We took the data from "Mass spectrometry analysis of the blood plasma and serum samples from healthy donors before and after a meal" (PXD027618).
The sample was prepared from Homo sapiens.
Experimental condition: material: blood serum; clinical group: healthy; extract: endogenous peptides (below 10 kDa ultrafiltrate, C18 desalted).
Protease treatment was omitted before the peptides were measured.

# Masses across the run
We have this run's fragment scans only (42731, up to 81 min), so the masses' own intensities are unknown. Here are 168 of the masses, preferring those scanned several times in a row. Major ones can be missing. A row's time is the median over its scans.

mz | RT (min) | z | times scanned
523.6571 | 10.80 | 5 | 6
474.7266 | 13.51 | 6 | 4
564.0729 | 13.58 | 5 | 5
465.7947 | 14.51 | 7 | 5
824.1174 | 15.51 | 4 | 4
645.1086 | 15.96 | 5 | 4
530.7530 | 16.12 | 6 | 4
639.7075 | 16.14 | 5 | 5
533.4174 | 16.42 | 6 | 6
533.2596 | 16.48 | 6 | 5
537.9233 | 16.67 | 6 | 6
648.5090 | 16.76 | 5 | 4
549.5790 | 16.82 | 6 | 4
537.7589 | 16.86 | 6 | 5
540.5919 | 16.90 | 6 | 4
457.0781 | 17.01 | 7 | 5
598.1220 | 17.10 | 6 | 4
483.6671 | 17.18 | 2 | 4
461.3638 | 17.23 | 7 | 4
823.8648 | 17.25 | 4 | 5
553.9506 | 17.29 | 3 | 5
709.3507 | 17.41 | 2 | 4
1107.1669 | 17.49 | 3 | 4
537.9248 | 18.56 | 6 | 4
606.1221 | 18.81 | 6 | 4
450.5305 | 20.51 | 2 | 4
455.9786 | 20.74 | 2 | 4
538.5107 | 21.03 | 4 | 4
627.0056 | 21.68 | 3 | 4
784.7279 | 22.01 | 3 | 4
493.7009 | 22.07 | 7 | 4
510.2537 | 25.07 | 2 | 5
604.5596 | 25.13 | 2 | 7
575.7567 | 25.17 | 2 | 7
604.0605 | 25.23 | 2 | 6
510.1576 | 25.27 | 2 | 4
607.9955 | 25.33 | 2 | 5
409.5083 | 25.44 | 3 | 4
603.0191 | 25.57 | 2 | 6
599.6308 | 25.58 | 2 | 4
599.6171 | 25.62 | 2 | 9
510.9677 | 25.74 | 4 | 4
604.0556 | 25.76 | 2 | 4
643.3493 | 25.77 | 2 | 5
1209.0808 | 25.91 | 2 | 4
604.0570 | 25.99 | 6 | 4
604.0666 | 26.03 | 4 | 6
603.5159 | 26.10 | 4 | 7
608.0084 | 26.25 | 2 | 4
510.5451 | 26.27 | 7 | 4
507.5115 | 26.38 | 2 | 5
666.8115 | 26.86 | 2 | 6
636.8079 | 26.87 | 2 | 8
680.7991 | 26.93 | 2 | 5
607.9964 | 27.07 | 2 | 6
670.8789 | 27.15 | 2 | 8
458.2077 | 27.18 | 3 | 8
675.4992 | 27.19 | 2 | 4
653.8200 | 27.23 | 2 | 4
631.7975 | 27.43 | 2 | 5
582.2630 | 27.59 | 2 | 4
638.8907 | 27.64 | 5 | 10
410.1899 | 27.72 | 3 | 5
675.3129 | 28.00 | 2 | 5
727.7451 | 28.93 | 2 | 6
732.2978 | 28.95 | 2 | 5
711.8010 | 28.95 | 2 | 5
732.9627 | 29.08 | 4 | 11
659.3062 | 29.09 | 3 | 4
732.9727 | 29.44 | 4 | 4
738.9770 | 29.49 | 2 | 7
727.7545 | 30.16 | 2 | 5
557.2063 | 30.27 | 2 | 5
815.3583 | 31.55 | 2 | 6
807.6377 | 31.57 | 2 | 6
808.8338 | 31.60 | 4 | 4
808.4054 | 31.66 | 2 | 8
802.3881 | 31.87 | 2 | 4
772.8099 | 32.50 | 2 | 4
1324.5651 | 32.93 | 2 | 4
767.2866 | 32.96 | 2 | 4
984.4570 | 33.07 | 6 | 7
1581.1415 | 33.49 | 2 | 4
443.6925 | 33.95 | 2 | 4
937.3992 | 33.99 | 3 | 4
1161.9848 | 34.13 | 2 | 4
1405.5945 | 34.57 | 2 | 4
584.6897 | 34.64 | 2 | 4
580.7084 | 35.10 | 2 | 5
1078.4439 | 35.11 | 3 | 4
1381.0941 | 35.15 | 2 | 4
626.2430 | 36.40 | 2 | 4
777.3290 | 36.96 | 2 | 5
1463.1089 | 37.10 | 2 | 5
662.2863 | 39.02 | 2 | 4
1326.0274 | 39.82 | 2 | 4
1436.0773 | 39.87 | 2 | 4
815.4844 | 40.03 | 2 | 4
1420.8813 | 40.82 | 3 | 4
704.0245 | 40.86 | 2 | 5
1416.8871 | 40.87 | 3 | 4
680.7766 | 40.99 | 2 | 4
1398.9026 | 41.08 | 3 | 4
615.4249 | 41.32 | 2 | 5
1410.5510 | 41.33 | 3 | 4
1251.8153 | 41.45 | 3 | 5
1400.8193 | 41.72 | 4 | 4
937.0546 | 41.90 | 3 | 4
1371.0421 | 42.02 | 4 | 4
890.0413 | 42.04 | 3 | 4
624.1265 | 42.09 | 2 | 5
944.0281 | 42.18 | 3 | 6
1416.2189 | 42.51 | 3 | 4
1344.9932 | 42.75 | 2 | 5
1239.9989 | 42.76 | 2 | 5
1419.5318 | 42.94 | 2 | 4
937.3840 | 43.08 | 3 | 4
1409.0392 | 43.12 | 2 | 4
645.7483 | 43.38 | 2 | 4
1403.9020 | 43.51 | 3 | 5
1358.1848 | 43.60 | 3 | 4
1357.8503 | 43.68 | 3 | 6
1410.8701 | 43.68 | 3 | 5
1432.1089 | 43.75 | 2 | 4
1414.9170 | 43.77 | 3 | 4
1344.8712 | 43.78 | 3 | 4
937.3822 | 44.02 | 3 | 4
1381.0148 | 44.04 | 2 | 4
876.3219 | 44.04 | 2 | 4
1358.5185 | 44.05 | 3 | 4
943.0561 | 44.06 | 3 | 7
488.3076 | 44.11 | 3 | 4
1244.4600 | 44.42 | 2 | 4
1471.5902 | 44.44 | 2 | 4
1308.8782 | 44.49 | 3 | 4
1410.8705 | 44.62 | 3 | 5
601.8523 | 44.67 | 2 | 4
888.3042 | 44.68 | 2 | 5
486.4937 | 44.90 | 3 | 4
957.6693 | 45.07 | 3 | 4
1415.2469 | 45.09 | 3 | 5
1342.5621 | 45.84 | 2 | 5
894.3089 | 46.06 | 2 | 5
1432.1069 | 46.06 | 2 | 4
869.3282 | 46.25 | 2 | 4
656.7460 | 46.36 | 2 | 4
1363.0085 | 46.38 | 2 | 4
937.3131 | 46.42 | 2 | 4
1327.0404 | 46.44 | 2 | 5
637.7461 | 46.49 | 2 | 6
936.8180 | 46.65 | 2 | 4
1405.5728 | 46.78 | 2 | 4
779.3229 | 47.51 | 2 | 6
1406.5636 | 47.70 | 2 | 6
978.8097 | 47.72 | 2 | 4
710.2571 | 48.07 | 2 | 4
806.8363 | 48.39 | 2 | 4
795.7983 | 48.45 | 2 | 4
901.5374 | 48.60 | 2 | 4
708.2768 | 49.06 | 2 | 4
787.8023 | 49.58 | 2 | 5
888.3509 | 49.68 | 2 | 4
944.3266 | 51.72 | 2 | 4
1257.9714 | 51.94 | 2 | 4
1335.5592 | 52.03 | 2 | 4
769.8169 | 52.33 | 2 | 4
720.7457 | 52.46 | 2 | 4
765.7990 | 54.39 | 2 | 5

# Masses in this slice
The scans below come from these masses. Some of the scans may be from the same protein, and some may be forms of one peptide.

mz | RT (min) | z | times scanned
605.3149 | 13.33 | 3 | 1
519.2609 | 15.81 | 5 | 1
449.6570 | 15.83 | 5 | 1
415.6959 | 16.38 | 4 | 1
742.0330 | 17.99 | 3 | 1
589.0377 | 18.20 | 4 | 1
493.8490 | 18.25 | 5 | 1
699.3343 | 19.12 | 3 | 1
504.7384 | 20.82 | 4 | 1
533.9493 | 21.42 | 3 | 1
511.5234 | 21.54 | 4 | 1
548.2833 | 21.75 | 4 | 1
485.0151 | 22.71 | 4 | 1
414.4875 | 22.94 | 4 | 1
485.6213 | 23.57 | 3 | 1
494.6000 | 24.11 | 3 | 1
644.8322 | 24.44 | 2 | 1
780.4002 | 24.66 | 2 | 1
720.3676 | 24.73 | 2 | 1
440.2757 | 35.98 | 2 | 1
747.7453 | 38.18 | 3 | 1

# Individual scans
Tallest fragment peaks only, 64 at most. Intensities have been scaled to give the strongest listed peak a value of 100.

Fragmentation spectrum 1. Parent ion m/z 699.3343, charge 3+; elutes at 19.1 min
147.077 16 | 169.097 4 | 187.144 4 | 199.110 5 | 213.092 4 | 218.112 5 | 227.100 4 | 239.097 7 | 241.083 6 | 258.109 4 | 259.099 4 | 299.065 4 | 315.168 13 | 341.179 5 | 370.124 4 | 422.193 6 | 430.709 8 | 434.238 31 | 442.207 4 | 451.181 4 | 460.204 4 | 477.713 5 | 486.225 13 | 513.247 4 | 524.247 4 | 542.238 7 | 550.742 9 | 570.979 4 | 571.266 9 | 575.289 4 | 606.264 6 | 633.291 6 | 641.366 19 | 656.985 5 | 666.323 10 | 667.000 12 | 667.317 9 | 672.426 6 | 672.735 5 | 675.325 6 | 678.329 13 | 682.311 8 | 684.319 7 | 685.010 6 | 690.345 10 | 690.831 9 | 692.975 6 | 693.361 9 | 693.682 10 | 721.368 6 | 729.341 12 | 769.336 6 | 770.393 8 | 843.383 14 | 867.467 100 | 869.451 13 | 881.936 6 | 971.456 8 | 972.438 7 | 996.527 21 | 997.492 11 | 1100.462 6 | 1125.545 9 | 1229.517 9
Peptide call: TPKDESANQEEPEARVPAQ, very strong, 99%
Ion assignments: y1 (147.077) | int(PA) (169.097) | b2 (199.110) | y2 (218.112) | int(QE) (258.109) | y3 (315.168) | int(PKD) (341.179) | b8^2 (422.193) | y8^2 (434.238) | int(KDES) (460.204) | b9-17^2 (477.713) | b9^2 (486.225) | b10-17^2 (542.238) | b10^2 (550.742) | b5 (571.266) | b11-18^2 (606.264) | y6 (641.366) | y12-18^2 (675.325) | y12^2 (684.319) | b7 (729.341) | b8 (843.383) | y8 (867.467) | b9 (971.456) | y9 (996.527) | y10 (1125.545) | b11 (1229.517)

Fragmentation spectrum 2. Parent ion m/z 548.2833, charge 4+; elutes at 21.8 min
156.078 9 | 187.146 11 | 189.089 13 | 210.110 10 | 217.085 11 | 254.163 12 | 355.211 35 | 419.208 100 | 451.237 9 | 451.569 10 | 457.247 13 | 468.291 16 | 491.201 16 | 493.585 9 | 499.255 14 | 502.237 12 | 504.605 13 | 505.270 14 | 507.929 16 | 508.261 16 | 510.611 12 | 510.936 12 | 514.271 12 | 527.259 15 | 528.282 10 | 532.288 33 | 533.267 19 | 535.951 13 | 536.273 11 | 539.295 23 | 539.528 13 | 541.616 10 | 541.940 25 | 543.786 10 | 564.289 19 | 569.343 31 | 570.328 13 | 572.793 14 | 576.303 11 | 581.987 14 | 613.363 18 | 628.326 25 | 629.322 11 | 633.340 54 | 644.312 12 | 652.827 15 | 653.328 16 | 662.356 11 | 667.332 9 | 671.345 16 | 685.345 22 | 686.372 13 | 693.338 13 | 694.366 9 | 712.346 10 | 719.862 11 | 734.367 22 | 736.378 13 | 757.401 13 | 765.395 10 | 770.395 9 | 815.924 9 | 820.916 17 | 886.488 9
Peptide call: SESVRRPWEKNSTTLPRM[Oxidation], strong, 90%
Ion assignments: a2 (189.089) | y3^2 (210.110) | b2 (217.085) | y3-64 (355.211) | y3 (419.208) | y4-64 (468.291) | y4 (532.288) | precursor-18^4 (543.786) | b9^2 (564.289) | y5-64 (569.343) | b10^2 (628.326) | y5 (633.340) | b11^2 (685.345) | b12-18^2 (719.862) | b13-18^2 (770.395) | b14-18^2 (820.916)

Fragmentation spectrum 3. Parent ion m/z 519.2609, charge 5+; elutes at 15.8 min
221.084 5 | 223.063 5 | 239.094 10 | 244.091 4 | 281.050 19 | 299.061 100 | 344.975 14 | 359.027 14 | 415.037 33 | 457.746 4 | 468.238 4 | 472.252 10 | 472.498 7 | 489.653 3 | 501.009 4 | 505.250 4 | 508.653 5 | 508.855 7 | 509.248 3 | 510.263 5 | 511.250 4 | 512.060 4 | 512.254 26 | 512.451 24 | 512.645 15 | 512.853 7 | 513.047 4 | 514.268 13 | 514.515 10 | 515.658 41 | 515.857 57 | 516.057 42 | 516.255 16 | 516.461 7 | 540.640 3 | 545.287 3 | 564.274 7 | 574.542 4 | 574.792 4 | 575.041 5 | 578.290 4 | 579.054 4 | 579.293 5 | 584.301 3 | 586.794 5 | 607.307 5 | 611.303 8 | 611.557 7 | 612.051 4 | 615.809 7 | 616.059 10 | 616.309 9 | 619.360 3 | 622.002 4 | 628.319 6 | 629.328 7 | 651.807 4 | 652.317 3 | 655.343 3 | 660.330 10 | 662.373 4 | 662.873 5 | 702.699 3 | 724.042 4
Peptide call: EEKRKEEESKFEEMKKKHEN, strong, 90%
Ion assignments: y2-18 (244.091) | y7^2 (457.746) | y4-18 (509.248) | y12^3 (512.254) | precursor-18^5 (515.658) | precursor-17^5 (515.857) | precursor-17^5 isotope (516.057) | precursor-17^5 2nd isotope (516.255) | precursor-17^5 3rd isotope (516.461) | b9-18^2 (564.274) | y9^2 (586.794) | b10-18^2 (628.319) | y10-17^2 (651.807) | y5 (655.343) | y10^2 (660.330)

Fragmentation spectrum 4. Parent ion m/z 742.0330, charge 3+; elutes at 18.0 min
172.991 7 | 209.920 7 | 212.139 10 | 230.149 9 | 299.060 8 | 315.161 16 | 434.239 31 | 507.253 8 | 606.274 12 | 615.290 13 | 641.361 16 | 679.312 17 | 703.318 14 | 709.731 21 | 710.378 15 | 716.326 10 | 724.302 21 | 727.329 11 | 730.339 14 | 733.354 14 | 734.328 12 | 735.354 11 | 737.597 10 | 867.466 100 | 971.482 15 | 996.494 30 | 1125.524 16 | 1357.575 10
Compared with scan 1, the neutral mass is about 128.10 Da heavier. Recurring here: that scan's y3, y6, y8 and y8^2. Shifted by that mass: that scan's b8 to 971.482 (b9 here).
Peptide call: KTPKDESANQEEPEARVPAQ, strong, 90%
Ion assignments: b2-18 (212.139) | b2 (230.149) | y3 (315.161) | y8^2 (434.239) | b11-17^2 (606.274) | y6 (641.361) | b12^2 (679.312) | y8 (867.466) | b9 (971.482) | y9 (996.494)

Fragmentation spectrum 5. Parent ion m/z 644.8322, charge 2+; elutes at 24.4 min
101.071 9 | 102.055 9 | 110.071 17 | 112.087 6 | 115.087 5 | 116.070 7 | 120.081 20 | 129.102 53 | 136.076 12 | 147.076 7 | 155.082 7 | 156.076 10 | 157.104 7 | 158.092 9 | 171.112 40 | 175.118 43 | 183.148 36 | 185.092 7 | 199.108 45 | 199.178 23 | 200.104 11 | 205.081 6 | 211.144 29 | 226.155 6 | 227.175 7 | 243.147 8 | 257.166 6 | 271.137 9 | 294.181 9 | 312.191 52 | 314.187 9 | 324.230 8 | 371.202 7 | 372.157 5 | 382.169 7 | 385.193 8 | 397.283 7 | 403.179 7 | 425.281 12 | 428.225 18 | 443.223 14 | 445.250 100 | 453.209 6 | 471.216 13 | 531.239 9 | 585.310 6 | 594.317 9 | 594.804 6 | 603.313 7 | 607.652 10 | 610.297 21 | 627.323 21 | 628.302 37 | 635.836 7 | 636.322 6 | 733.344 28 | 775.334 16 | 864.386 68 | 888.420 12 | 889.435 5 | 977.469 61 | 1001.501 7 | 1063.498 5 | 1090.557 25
Peptide call: TPIIMSRSPTDA, very strong, 99%
Ion assignments: Imm-R-17 (112.087) | a2 (171.112) | b2 (199.108) | y2 (205.081) | b3-18 (294.181) | b3 (312.191) | int(PII) (324.230) | a4 (397.283) | y4 (403.179) | b4 (425.281) | int(SRSP) (428.225) | int(IIMS) (445.250) | y6-18 (628.302) | precursor-17^2 (636.322) | y7 (733.344) | y8 (864.386) | y9 (977.469) | y10 (1090.557)

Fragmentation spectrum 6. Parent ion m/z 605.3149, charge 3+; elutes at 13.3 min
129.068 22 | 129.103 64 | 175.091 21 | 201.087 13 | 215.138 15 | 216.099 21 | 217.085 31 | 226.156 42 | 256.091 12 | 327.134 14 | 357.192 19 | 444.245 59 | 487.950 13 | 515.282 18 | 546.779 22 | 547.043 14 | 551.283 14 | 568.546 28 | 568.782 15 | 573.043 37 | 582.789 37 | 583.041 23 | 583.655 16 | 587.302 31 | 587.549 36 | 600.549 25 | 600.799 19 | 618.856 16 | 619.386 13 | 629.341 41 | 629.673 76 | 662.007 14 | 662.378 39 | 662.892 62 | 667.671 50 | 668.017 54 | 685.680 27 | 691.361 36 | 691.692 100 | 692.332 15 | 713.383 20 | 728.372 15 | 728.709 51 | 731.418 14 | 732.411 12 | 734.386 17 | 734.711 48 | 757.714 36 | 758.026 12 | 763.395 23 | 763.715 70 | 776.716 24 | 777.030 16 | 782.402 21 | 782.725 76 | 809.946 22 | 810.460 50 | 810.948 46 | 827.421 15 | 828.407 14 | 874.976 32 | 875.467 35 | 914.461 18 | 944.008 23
Peptide call: KVSKQEEASGGPTAPKAE, strong, 90%
Ion assignments: y2-18 (201.087) | y7^2 (357.192) | y4 (444.245) | y5 (515.282) | b11^2 (551.283) | y7 (713.383) | b15^2 (734.386) | y9 (827.421) | y10 (914.461)

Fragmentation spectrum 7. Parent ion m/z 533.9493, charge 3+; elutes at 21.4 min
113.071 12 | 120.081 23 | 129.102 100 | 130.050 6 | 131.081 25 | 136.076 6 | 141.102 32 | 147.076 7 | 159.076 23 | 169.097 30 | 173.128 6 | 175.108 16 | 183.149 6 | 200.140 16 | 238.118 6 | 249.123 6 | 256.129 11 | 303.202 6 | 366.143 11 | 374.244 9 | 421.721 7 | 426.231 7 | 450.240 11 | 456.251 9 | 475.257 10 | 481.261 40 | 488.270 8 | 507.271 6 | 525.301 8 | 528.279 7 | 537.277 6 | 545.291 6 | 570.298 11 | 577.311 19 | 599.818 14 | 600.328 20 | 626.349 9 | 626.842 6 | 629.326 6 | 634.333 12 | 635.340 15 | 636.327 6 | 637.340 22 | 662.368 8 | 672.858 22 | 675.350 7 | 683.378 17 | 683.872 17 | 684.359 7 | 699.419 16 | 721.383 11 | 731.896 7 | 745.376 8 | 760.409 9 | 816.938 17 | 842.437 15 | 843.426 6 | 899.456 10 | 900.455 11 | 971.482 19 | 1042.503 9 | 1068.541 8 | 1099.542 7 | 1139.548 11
Peptide call: GTPASLTTRDPEAKVG, very strong, 99%
Ion assignments: a2 (131.081) | b2 (159.076) | y2 (175.108) | b3-18 (238.118) | b3 (256.129) | y3 (303.202) | y4 (374.244) | int(PEAK) (426.231) | y14^3 (481.261) | int(PEAKV) (525.301) | precursor-17^3 (528.279) | y10^2 (537.277) | y6 (600.328) | y12^2 (637.340) | y13^2 (672.858) | y14^2 (721.383)

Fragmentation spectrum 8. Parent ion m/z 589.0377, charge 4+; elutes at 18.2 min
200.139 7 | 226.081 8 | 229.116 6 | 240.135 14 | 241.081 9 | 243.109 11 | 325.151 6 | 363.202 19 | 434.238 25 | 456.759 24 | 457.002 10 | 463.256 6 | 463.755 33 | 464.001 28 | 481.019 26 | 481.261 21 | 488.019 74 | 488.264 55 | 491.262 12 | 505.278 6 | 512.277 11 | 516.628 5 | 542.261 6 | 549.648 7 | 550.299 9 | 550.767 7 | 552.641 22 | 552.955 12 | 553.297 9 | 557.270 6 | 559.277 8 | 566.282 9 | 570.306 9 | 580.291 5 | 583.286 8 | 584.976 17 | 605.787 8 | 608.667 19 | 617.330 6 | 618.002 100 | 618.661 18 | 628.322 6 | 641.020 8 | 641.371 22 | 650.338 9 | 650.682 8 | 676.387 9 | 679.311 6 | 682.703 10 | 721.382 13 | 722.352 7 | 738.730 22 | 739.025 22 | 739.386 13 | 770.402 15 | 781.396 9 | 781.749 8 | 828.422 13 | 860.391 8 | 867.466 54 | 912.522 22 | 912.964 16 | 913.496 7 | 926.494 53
Compared with scan 4, the neutral mass is about 129.04 Da heavier. The peaks in common include scan 4's y6, y8 and y8^2.
Peptide call: EKTPKDESANQEEPEARVPAQ, strong, 90%
Ion assignments: b2-18 (240.135) | y8^2 (434.238) | b10-17^2 (542.261) | b10^2 (550.767) | b11-18^2 (605.787) | y6 (641.371) | b12^2 (679.311) | y7 (770.402) | b7 (828.422) | y8 (867.466)

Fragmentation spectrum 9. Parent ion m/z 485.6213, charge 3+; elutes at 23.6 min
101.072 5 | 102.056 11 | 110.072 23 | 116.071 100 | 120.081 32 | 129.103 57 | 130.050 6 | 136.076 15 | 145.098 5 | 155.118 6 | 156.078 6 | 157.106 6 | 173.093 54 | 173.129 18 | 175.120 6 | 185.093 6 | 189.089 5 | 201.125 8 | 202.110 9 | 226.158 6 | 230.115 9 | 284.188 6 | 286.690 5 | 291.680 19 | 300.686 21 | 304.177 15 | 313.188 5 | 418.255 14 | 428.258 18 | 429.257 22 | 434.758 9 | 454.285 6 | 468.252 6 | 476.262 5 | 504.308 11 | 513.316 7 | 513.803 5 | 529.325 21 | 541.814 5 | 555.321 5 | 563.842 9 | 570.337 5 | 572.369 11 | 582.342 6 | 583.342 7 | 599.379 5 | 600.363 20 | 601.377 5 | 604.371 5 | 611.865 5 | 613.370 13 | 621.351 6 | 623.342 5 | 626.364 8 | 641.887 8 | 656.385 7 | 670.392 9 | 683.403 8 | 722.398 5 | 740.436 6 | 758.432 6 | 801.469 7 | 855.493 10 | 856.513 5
Peptide call: RFPKAPSKLTVGGP, very strong, 99%
Ion assignments: y1 (116.071) | Imm-F (120.081) | y2 (173.093) | int(TV-28) (173.129) | int(PS) (185.093) | int(TV) (201.125) | int(PK) (226.158) | y3 (230.115) | b5-18^2 (291.680) | b5^2 (300.686) | b2 (304.177) | int(PSK) (313.188) | y9^2 (428.258) | b9-18^2 (504.308) | b9^2 (513.316) | b4 (529.325) | b10-17^2 (555.321) | b10^2 (563.842) | a5 (572.369) | b5-18 (582.342) | b5-17 (583.342) | b5 (600.363) | b11-18^2 (604.371) | b11^2 (613.370) | b12^2 (641.887) | b13^2 (670.392) | y8-18 (740.436) | y8 (758.432) | y9 (855.493)

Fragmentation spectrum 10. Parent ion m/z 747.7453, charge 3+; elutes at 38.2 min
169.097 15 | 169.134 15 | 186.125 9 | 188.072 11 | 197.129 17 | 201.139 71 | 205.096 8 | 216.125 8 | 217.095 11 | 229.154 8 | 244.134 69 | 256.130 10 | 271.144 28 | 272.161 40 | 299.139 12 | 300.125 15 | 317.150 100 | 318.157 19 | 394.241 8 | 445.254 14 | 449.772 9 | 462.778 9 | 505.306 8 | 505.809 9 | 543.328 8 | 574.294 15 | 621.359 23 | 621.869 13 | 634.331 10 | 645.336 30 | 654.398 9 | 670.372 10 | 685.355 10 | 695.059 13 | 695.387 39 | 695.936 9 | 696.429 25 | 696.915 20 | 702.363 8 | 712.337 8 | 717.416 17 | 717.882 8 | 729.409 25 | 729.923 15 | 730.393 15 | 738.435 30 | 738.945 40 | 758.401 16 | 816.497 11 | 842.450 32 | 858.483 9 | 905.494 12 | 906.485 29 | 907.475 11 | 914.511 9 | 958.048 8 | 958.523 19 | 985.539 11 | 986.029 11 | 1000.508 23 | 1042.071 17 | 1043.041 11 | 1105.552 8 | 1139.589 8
Compared with scan 7, the neutral mass is about 641.39 Da heavier. The peaks in common include that scan's b3. Shifted by that mass, divided by the ion's charge: scan 7's y2 to 816.497 (y8 here), y12^2 to 958.048 (y18^2 here), y14^2 to 1042.071 (y20^2 here), y14^3 to 695.059 (y20^3 here).
Peptide call: GTPASLTTRDPEAKVGFLKPVG, strong, 90%
Ion assignments: b3 (256.130) | y3 (272.161) | y12^2 (621.359) | y13-17^2 (670.372) | y20^3 (695.059) | y7 (717.416) | y8 (816.497) | y17^2 (914.511) | y18^2 (958.048) | b19^2 (985.539) | b10 (1000.508) | y20^2 (1042.071)

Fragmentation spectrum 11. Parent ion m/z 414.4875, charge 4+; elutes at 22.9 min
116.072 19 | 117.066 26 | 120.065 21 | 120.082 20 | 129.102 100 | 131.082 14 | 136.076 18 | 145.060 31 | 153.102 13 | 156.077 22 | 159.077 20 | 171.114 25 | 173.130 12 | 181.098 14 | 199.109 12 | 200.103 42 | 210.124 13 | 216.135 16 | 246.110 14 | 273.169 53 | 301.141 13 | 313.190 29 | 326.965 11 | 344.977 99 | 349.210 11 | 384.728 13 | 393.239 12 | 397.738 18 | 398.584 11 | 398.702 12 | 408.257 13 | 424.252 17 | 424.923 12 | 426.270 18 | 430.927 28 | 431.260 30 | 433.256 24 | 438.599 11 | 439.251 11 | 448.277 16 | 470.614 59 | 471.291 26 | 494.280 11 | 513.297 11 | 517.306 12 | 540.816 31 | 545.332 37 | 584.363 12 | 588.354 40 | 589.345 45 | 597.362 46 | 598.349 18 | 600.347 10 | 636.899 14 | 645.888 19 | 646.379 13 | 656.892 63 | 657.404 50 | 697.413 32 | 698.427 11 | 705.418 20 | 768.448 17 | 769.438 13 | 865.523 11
Peptide call: SGTPPARFPKAPSKLT, strong, 90%
Ion assignments: a2 (117.066) | y1 (120.065) | Imm-F (120.082) | b2 (145.060) | b3 (246.110) | y5^2 (273.169) | int(PSK) (313.190) | int(PSKL) (426.270) | y4 (448.277) | y13^3 (470.614) | y5 (545.332) | y6-18 (598.349) | y12^2 (656.892) | int(PARFPK) (697.413) | y13^2 (705.418) | b15^2 (768.448)

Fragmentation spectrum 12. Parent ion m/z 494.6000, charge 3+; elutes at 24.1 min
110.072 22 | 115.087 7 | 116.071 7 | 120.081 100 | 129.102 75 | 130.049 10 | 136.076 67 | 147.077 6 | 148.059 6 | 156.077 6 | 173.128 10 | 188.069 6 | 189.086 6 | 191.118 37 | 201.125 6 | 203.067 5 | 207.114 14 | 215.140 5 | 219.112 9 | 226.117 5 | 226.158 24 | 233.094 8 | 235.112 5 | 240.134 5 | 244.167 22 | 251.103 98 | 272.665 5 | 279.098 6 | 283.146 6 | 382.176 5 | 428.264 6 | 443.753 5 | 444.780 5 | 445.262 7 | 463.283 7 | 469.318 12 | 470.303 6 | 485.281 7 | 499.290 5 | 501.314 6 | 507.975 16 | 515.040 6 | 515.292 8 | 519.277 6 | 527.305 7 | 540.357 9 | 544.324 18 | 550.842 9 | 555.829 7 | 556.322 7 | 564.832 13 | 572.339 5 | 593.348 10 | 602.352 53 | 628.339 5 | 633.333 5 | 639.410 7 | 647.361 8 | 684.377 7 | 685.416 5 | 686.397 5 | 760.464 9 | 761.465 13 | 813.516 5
Peptide call: DYDSLKLKKDSLG, very strong, 99%
Ion assignments: Imm-Y (136.076) | a2 (251.103) | b2 (279.098) | y8^2 (444.780) | y9^2 (501.314) | y5 (519.277) | y11-18^2 (593.348) | y11^2 (602.352) | y6 (647.361) | y7 (760.464)

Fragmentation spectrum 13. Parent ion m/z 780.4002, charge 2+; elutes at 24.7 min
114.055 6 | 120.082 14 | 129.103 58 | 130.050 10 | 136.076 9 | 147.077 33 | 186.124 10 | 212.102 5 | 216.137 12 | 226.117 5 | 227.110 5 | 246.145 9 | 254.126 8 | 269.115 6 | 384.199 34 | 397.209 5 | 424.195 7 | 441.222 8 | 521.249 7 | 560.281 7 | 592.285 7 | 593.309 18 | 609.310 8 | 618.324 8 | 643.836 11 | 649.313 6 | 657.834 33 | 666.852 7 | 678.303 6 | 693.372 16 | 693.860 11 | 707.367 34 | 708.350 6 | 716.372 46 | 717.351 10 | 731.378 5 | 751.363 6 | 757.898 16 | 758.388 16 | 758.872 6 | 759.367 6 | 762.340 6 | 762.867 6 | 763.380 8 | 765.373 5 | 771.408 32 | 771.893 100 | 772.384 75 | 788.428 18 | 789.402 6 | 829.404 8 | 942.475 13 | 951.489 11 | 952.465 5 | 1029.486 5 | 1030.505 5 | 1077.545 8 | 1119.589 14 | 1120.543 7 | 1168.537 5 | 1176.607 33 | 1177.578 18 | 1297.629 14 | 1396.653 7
Peptide call: [Acetyl]-ANRGPAYGLSREVQ, very strong, 99%
Ion assignments: b1 (114.055) | y1-17 (130.050) | Imm-Y (136.076) | y1 (147.077) | int(GPA) (226.117) | y2 (246.145) | b3 (384.199) | b4-17 (424.195) | b4 (441.222) | b5-17 (521.249) | b6-17 (592.285) | b11^2 (593.309) | b6 (609.310) | y5 (618.324) | b12-17^2 (649.313) | b12^2 (657.834) | y12^2 (666.852) | b13^2 (707.367) | precursor-18^2 (771.408) | precursor-17^2 (771.893) | b7 (772.384) | y7 (788.428) | b8 (829.404) | b9 (942.475) | y8 (951.489) | y10 (1119.589) | y11 (1176.607) | b12-17 (1297.629)

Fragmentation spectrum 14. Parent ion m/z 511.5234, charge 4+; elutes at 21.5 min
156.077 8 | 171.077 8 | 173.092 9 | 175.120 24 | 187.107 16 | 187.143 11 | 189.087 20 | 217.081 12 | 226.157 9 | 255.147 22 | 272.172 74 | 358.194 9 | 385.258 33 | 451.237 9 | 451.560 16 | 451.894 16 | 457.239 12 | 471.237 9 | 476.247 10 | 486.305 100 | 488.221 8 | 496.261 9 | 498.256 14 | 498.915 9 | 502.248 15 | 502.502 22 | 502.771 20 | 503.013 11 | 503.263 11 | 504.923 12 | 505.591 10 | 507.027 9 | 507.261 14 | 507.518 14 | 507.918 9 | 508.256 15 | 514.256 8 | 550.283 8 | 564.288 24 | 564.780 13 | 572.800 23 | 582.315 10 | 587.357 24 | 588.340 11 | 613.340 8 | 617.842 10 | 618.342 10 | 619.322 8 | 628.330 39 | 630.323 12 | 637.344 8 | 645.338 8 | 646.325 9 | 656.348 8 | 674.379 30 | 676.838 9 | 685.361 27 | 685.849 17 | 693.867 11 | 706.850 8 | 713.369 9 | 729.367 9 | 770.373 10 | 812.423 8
Relative to scan 2, this peptide measures about 147.04 Da lighter. Recurring here: scan 2's b2, b9^2, b10^2 and b11^2. Moved by the same mass: scan 2's y3 to 272.172 (y2 here), y4 to 385.258 (y3 here), y5 to 486.305 (y4 here).
Peptide call: SESVRRPWEKNSTTLPR, very strong, 99%
Ion assignments: y1 (175.120) | int(SV) (187.107) | a2 (189.087) | b2 (217.081) | y2-17 (255.147) | y2 (272.172) | b6^2 (358.194) | y3 (385.258) | b11^3 (457.239) | y4 (486.305) | precursor-18^4 (507.027) | precursor-17^4 (507.261) | b9^2 (564.288) | y5 (587.357) | b10-18^2 (619.322) | b10^2 (628.330) | y11-17^2 (656.348) | y6 (674.379) | b11-17^2 (676.838) | b11^2 (685.361) | b13-18^2 (770.373) | b7 (812.423)

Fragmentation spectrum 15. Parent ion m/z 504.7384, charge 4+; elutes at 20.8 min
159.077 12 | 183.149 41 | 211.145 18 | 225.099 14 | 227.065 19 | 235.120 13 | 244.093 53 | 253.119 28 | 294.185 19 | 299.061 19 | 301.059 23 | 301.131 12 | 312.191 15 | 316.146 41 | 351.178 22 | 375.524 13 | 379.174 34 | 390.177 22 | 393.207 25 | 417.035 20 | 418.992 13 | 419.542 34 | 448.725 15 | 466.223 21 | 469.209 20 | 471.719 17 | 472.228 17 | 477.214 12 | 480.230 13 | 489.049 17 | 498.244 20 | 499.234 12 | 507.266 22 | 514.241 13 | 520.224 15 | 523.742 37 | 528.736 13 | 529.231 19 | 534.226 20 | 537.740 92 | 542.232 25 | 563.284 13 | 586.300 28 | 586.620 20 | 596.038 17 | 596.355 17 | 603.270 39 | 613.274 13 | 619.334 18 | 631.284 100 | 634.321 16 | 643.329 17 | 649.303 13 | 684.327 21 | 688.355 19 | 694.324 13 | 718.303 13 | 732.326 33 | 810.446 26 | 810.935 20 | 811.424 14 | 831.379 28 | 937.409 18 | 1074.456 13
Peptide call: DQLDHRGDHPLTPGSHYA, very strong, 99%
Ion assignments: b2-17 (227.065) | b2 (244.093) | y2 (253.119) | int(PLT) (312.191) | y6^2 (316.146) | int(PGSH) (379.174) | y3 (390.177) | b8^2 (469.209) | y4 (477.214) | b9-18^2 (528.736) | b9-17^2 (529.231) | y5 (534.226) | b9^2 (537.740) | int(PGSHY) (542.232) | y6-18 (613.274) | y6 (631.284) | b12-18^2 (684.327) | y7 (732.326) | b8 (937.409) | b9 (1074.456)

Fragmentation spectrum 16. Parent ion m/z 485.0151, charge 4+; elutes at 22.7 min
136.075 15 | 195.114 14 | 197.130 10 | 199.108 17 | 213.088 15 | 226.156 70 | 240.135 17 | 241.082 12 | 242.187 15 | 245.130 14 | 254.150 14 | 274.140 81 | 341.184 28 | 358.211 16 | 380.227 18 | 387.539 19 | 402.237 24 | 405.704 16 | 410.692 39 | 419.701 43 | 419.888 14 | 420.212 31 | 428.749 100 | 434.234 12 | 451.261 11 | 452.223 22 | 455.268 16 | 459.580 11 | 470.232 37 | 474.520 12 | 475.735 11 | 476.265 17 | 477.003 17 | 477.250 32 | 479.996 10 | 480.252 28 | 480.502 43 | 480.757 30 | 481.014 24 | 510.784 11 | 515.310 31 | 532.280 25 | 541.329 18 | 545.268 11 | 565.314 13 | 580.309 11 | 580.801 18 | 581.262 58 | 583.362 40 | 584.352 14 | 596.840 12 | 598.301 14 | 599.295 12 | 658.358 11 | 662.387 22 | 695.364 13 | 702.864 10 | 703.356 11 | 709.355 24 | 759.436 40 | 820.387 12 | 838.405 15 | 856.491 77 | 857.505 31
Peptide call: EEKPDKEPKPPFLKPTG, strong, 90%
Ion assignments: int(PP) (195.114) | int(PT) (199.108) | int(PD) (213.088) | int(KP) (226.156) | b2-18 (241.082) | int(LK) (242.187) | int(PF) (245.130) | y3 (274.140) | int(KPD) (341.184) | int(PFL) (358.211) | y7^2 (380.227) | y4 (402.237) | b7-18^2 (419.701) | y8^2 (428.749) | int(PPFL) (455.268) | precursor-17^4 (480.757) | y5 (515.310) | b9-18^2 (532.280) | y10^2 (541.329) | b10-18^2 (580.801) | b5-18 (581.262) | int(PPFLK) (583.362) | y11-18^2 (596.840) | y6 (662.387) | b12-18^2 (702.864) | b12-17^2 (703.356) | b6-18 (709.355) | y7 (759.436) | b7-18 (838.405) | y8 (856.491)

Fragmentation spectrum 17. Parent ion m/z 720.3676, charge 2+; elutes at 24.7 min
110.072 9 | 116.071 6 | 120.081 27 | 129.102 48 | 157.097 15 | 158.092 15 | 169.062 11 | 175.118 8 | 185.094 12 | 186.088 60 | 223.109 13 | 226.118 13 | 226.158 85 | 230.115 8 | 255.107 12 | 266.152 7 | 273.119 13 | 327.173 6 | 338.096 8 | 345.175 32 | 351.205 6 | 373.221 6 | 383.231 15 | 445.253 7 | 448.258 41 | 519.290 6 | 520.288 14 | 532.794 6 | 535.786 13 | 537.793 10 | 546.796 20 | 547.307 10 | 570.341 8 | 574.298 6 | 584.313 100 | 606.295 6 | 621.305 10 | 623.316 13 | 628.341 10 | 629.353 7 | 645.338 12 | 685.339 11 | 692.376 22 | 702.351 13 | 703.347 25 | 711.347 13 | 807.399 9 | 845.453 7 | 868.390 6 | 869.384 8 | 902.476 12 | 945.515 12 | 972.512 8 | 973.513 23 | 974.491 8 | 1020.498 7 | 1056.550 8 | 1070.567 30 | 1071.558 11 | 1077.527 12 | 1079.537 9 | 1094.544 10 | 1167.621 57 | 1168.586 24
Peptide call: NASPPAGPSNVPKFG, very strong, 99%
Ion assignments: Imm-F (120.081) | int(SP-28) (157.097) | a2 (158.092) | b2-17 (169.062) | int(SP) (185.094) | b2 (186.088) | y2 (223.109) | int(PAG) (226.118) | int(PK) (226.158) | b3-18 (255.107) | int(PPA) (266.152) | b3 (273.119) | y3 (351.205) | y4 (448.258) | y11^2 (535.786) | y12^2 (584.313) | y8 (845.453) | y9 (902.476) | y10 (973.513) | y11 (1070.567) | y12 (1167.621)

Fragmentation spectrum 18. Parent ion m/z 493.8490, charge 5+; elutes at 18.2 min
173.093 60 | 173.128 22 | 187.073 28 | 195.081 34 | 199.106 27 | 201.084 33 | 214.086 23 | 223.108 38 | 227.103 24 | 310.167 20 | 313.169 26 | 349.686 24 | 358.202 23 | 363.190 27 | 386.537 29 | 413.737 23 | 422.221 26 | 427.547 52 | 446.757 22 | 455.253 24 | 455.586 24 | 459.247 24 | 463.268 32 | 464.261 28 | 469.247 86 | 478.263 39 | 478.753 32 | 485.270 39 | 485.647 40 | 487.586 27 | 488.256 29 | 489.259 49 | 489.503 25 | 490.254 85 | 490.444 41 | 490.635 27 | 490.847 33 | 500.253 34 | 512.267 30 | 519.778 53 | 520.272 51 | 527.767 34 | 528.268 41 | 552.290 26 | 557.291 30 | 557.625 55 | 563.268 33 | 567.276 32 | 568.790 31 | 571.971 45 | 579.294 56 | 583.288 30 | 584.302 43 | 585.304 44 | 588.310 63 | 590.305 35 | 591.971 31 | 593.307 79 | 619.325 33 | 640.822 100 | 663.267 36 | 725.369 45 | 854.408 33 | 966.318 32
Peptide call: GGRRAEAKETEPESLEHVRGQE, strong, 90%
Ion assignments: b7^2 (349.686) | y6^2 (363.190) | b8^2 (413.737) | y11^3 (427.547) | b9-18^2 (469.247) | b9^2 (478.263) | precursor-18^5 (490.254) | precursor-17^5 (490.444) | b14^3 (500.253) | b10-18^2 (519.778) | b10-17^2 (520.272) | y9^2 (527.767) | y9^2 isotope (528.268) | y10-18^2 (583.288) | b11-18^2 (584.302) | y5 (588.310) | b11^2 (593.307) | y11^2 (640.822) | y6 (725.369) | y7 (854.408)

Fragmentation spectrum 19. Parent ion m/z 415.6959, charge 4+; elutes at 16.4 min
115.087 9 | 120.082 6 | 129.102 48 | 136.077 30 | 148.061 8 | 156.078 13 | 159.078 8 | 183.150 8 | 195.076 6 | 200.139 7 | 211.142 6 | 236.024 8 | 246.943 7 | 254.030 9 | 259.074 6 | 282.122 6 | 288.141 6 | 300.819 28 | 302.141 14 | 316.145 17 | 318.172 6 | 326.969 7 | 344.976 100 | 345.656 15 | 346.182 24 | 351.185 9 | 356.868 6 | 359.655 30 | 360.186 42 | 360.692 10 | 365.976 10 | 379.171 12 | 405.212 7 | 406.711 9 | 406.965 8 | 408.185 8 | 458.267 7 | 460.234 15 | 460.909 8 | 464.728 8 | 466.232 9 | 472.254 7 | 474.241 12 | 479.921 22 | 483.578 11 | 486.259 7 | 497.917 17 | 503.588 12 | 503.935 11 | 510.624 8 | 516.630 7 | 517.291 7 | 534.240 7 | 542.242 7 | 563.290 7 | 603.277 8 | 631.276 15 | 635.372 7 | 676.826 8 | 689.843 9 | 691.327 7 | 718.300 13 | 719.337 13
Against scan 15, this peptide measures about 356.17 Da lighter. Shared peaks include that scan's y6 and y6^2. Moved by the same mass, divided by the ion's charge: that scan's b9 to 718.300 (b6 here), b9^2 to 359.655 (b6^2 here).
Peptide call: DHRGDHPLTPGSHYA, strong, 90%
Ion assignments: Imm-Y (136.077) | b4^3 (156.078) | b5-18^2 (282.122) | y6^2 (316.145) | b6^2 (359.655) | b7^2 (408.185) | b8^2 (464.728) | y5 (534.240) | y6 (631.276) | b6 (718.300)

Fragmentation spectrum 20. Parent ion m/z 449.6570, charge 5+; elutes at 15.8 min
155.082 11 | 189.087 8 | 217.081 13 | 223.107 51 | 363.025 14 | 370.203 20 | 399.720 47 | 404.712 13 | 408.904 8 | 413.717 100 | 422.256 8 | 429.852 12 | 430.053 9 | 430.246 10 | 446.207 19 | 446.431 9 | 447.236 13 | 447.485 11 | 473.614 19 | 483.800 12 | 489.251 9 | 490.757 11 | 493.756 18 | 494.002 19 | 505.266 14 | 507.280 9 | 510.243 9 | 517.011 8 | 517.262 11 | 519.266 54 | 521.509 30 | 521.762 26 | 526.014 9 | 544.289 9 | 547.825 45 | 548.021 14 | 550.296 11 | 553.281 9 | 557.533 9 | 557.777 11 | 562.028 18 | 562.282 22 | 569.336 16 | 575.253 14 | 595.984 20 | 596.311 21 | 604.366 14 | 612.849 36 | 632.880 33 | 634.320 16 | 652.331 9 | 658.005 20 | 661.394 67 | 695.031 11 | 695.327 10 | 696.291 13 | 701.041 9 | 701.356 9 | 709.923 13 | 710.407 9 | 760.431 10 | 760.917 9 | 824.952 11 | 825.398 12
Peptide call: SRARGPGGSPGGLQKRHARVTV, strong, 90%
Ion assignments: b8^2 (370.203) | b9-18^2 (404.712) | b9^2 (413.717) | y11^3 (422.256) | y13^3 (473.614) | y8^2 (483.800) | b11^2 (490.757) | b12^2 (519.266) | y9^2 (547.825) | y10^2 (604.366) | y11^2 (632.880) | y12^2 (661.394) | y13^2 (709.923)

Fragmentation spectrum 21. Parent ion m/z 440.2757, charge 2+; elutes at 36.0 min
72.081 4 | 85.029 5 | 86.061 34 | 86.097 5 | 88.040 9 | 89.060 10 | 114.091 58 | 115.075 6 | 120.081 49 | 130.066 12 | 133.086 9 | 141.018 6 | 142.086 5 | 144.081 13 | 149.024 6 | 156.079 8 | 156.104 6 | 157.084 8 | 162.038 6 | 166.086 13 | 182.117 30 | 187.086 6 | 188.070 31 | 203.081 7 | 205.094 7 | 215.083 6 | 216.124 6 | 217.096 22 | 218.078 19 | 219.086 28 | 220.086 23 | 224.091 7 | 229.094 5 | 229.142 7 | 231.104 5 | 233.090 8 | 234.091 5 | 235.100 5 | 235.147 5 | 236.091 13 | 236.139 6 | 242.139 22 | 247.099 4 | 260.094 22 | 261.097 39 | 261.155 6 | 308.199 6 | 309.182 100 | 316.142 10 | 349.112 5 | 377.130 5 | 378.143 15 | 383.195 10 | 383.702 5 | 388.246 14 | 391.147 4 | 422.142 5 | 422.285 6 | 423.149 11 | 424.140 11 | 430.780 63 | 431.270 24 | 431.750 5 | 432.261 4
Peptide call: unidentified

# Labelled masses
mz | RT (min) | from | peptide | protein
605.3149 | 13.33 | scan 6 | KVSKQEEASGGPTAPKAE | VASP
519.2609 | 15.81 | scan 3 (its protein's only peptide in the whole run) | EEKRKEEESKFEEMKKKHEN | NUCB2 (rests on one peptide)
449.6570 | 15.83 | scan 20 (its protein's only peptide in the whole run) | SRARGPGGSPGGLQKRHARVTV | PPP1R14A (rests on one peptide)
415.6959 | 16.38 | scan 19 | DHRGDHPLTPGSHYA | ORAI1
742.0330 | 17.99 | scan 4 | KTPKDESANQEEPEARVPAQ | VASP
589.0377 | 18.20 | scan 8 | EKTPKDESANQEEPEARVPAQ | VASP
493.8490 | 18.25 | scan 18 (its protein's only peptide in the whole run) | GGRRAEAKETEPESLEHVRGQE | APOBR (rests on one peptide)
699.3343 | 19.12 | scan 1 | TPKDESANQEEPEARVPAQ | VASP
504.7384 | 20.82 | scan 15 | DQLDHRGDHPLTPGSHYA | ORAI1
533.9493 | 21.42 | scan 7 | GTPASLTTRDPEAKVG | FYB1
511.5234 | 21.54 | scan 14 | SESVRRPWEKNSTTLPR | VASP
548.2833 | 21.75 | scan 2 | SESVRRPWEKNSTTLPRM[Oxidation] | VASP
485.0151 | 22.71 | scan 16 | EEKPDKEPKPPFLKPTG | FYB1
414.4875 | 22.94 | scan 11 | SGTPPARFPKAPSKLT | FYB1
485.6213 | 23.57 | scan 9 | RFPKAPSKLTVGGP | FYB1
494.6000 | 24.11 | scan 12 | DYDSLKLKKDSLG | FYB1
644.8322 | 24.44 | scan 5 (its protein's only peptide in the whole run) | TPIIMSRSPTDA | RAP1GAP2 (rests on one peptide)
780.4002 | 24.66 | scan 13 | [Acetyl]-ANRGPAYGLSREVQ | TAGLN2
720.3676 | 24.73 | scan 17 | NASPPAGPSNVPKFG | FYB1
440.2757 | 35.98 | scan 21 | not assigned | -
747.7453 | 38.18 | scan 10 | GTPASLTTRDPEAKVGFLKPVG | FYB1

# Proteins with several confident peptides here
- Scans 1, 2, 4, 6, 8 and 14: 6 peptides of Vasodilator-stimulated phosphoprotein (VASP, P50552). These scans cover residues 237-254 and 282-320 of its 380 residues.
- Scans 7, 9, 10, 11, 12, 16 and 17: 7 peptides of FYN-binding protein 1 (FYB1, O15117). These scans cover residues 44-58, 71-87, 93-114, 306-325 and 570-582 of its 783 residues.
- Scans 15 and 19: 2 peptides of Calcium release-activated calcium channel protein 1 (ORAI1, Q96D31). These scans cover residues 284-301 of its 301 residues.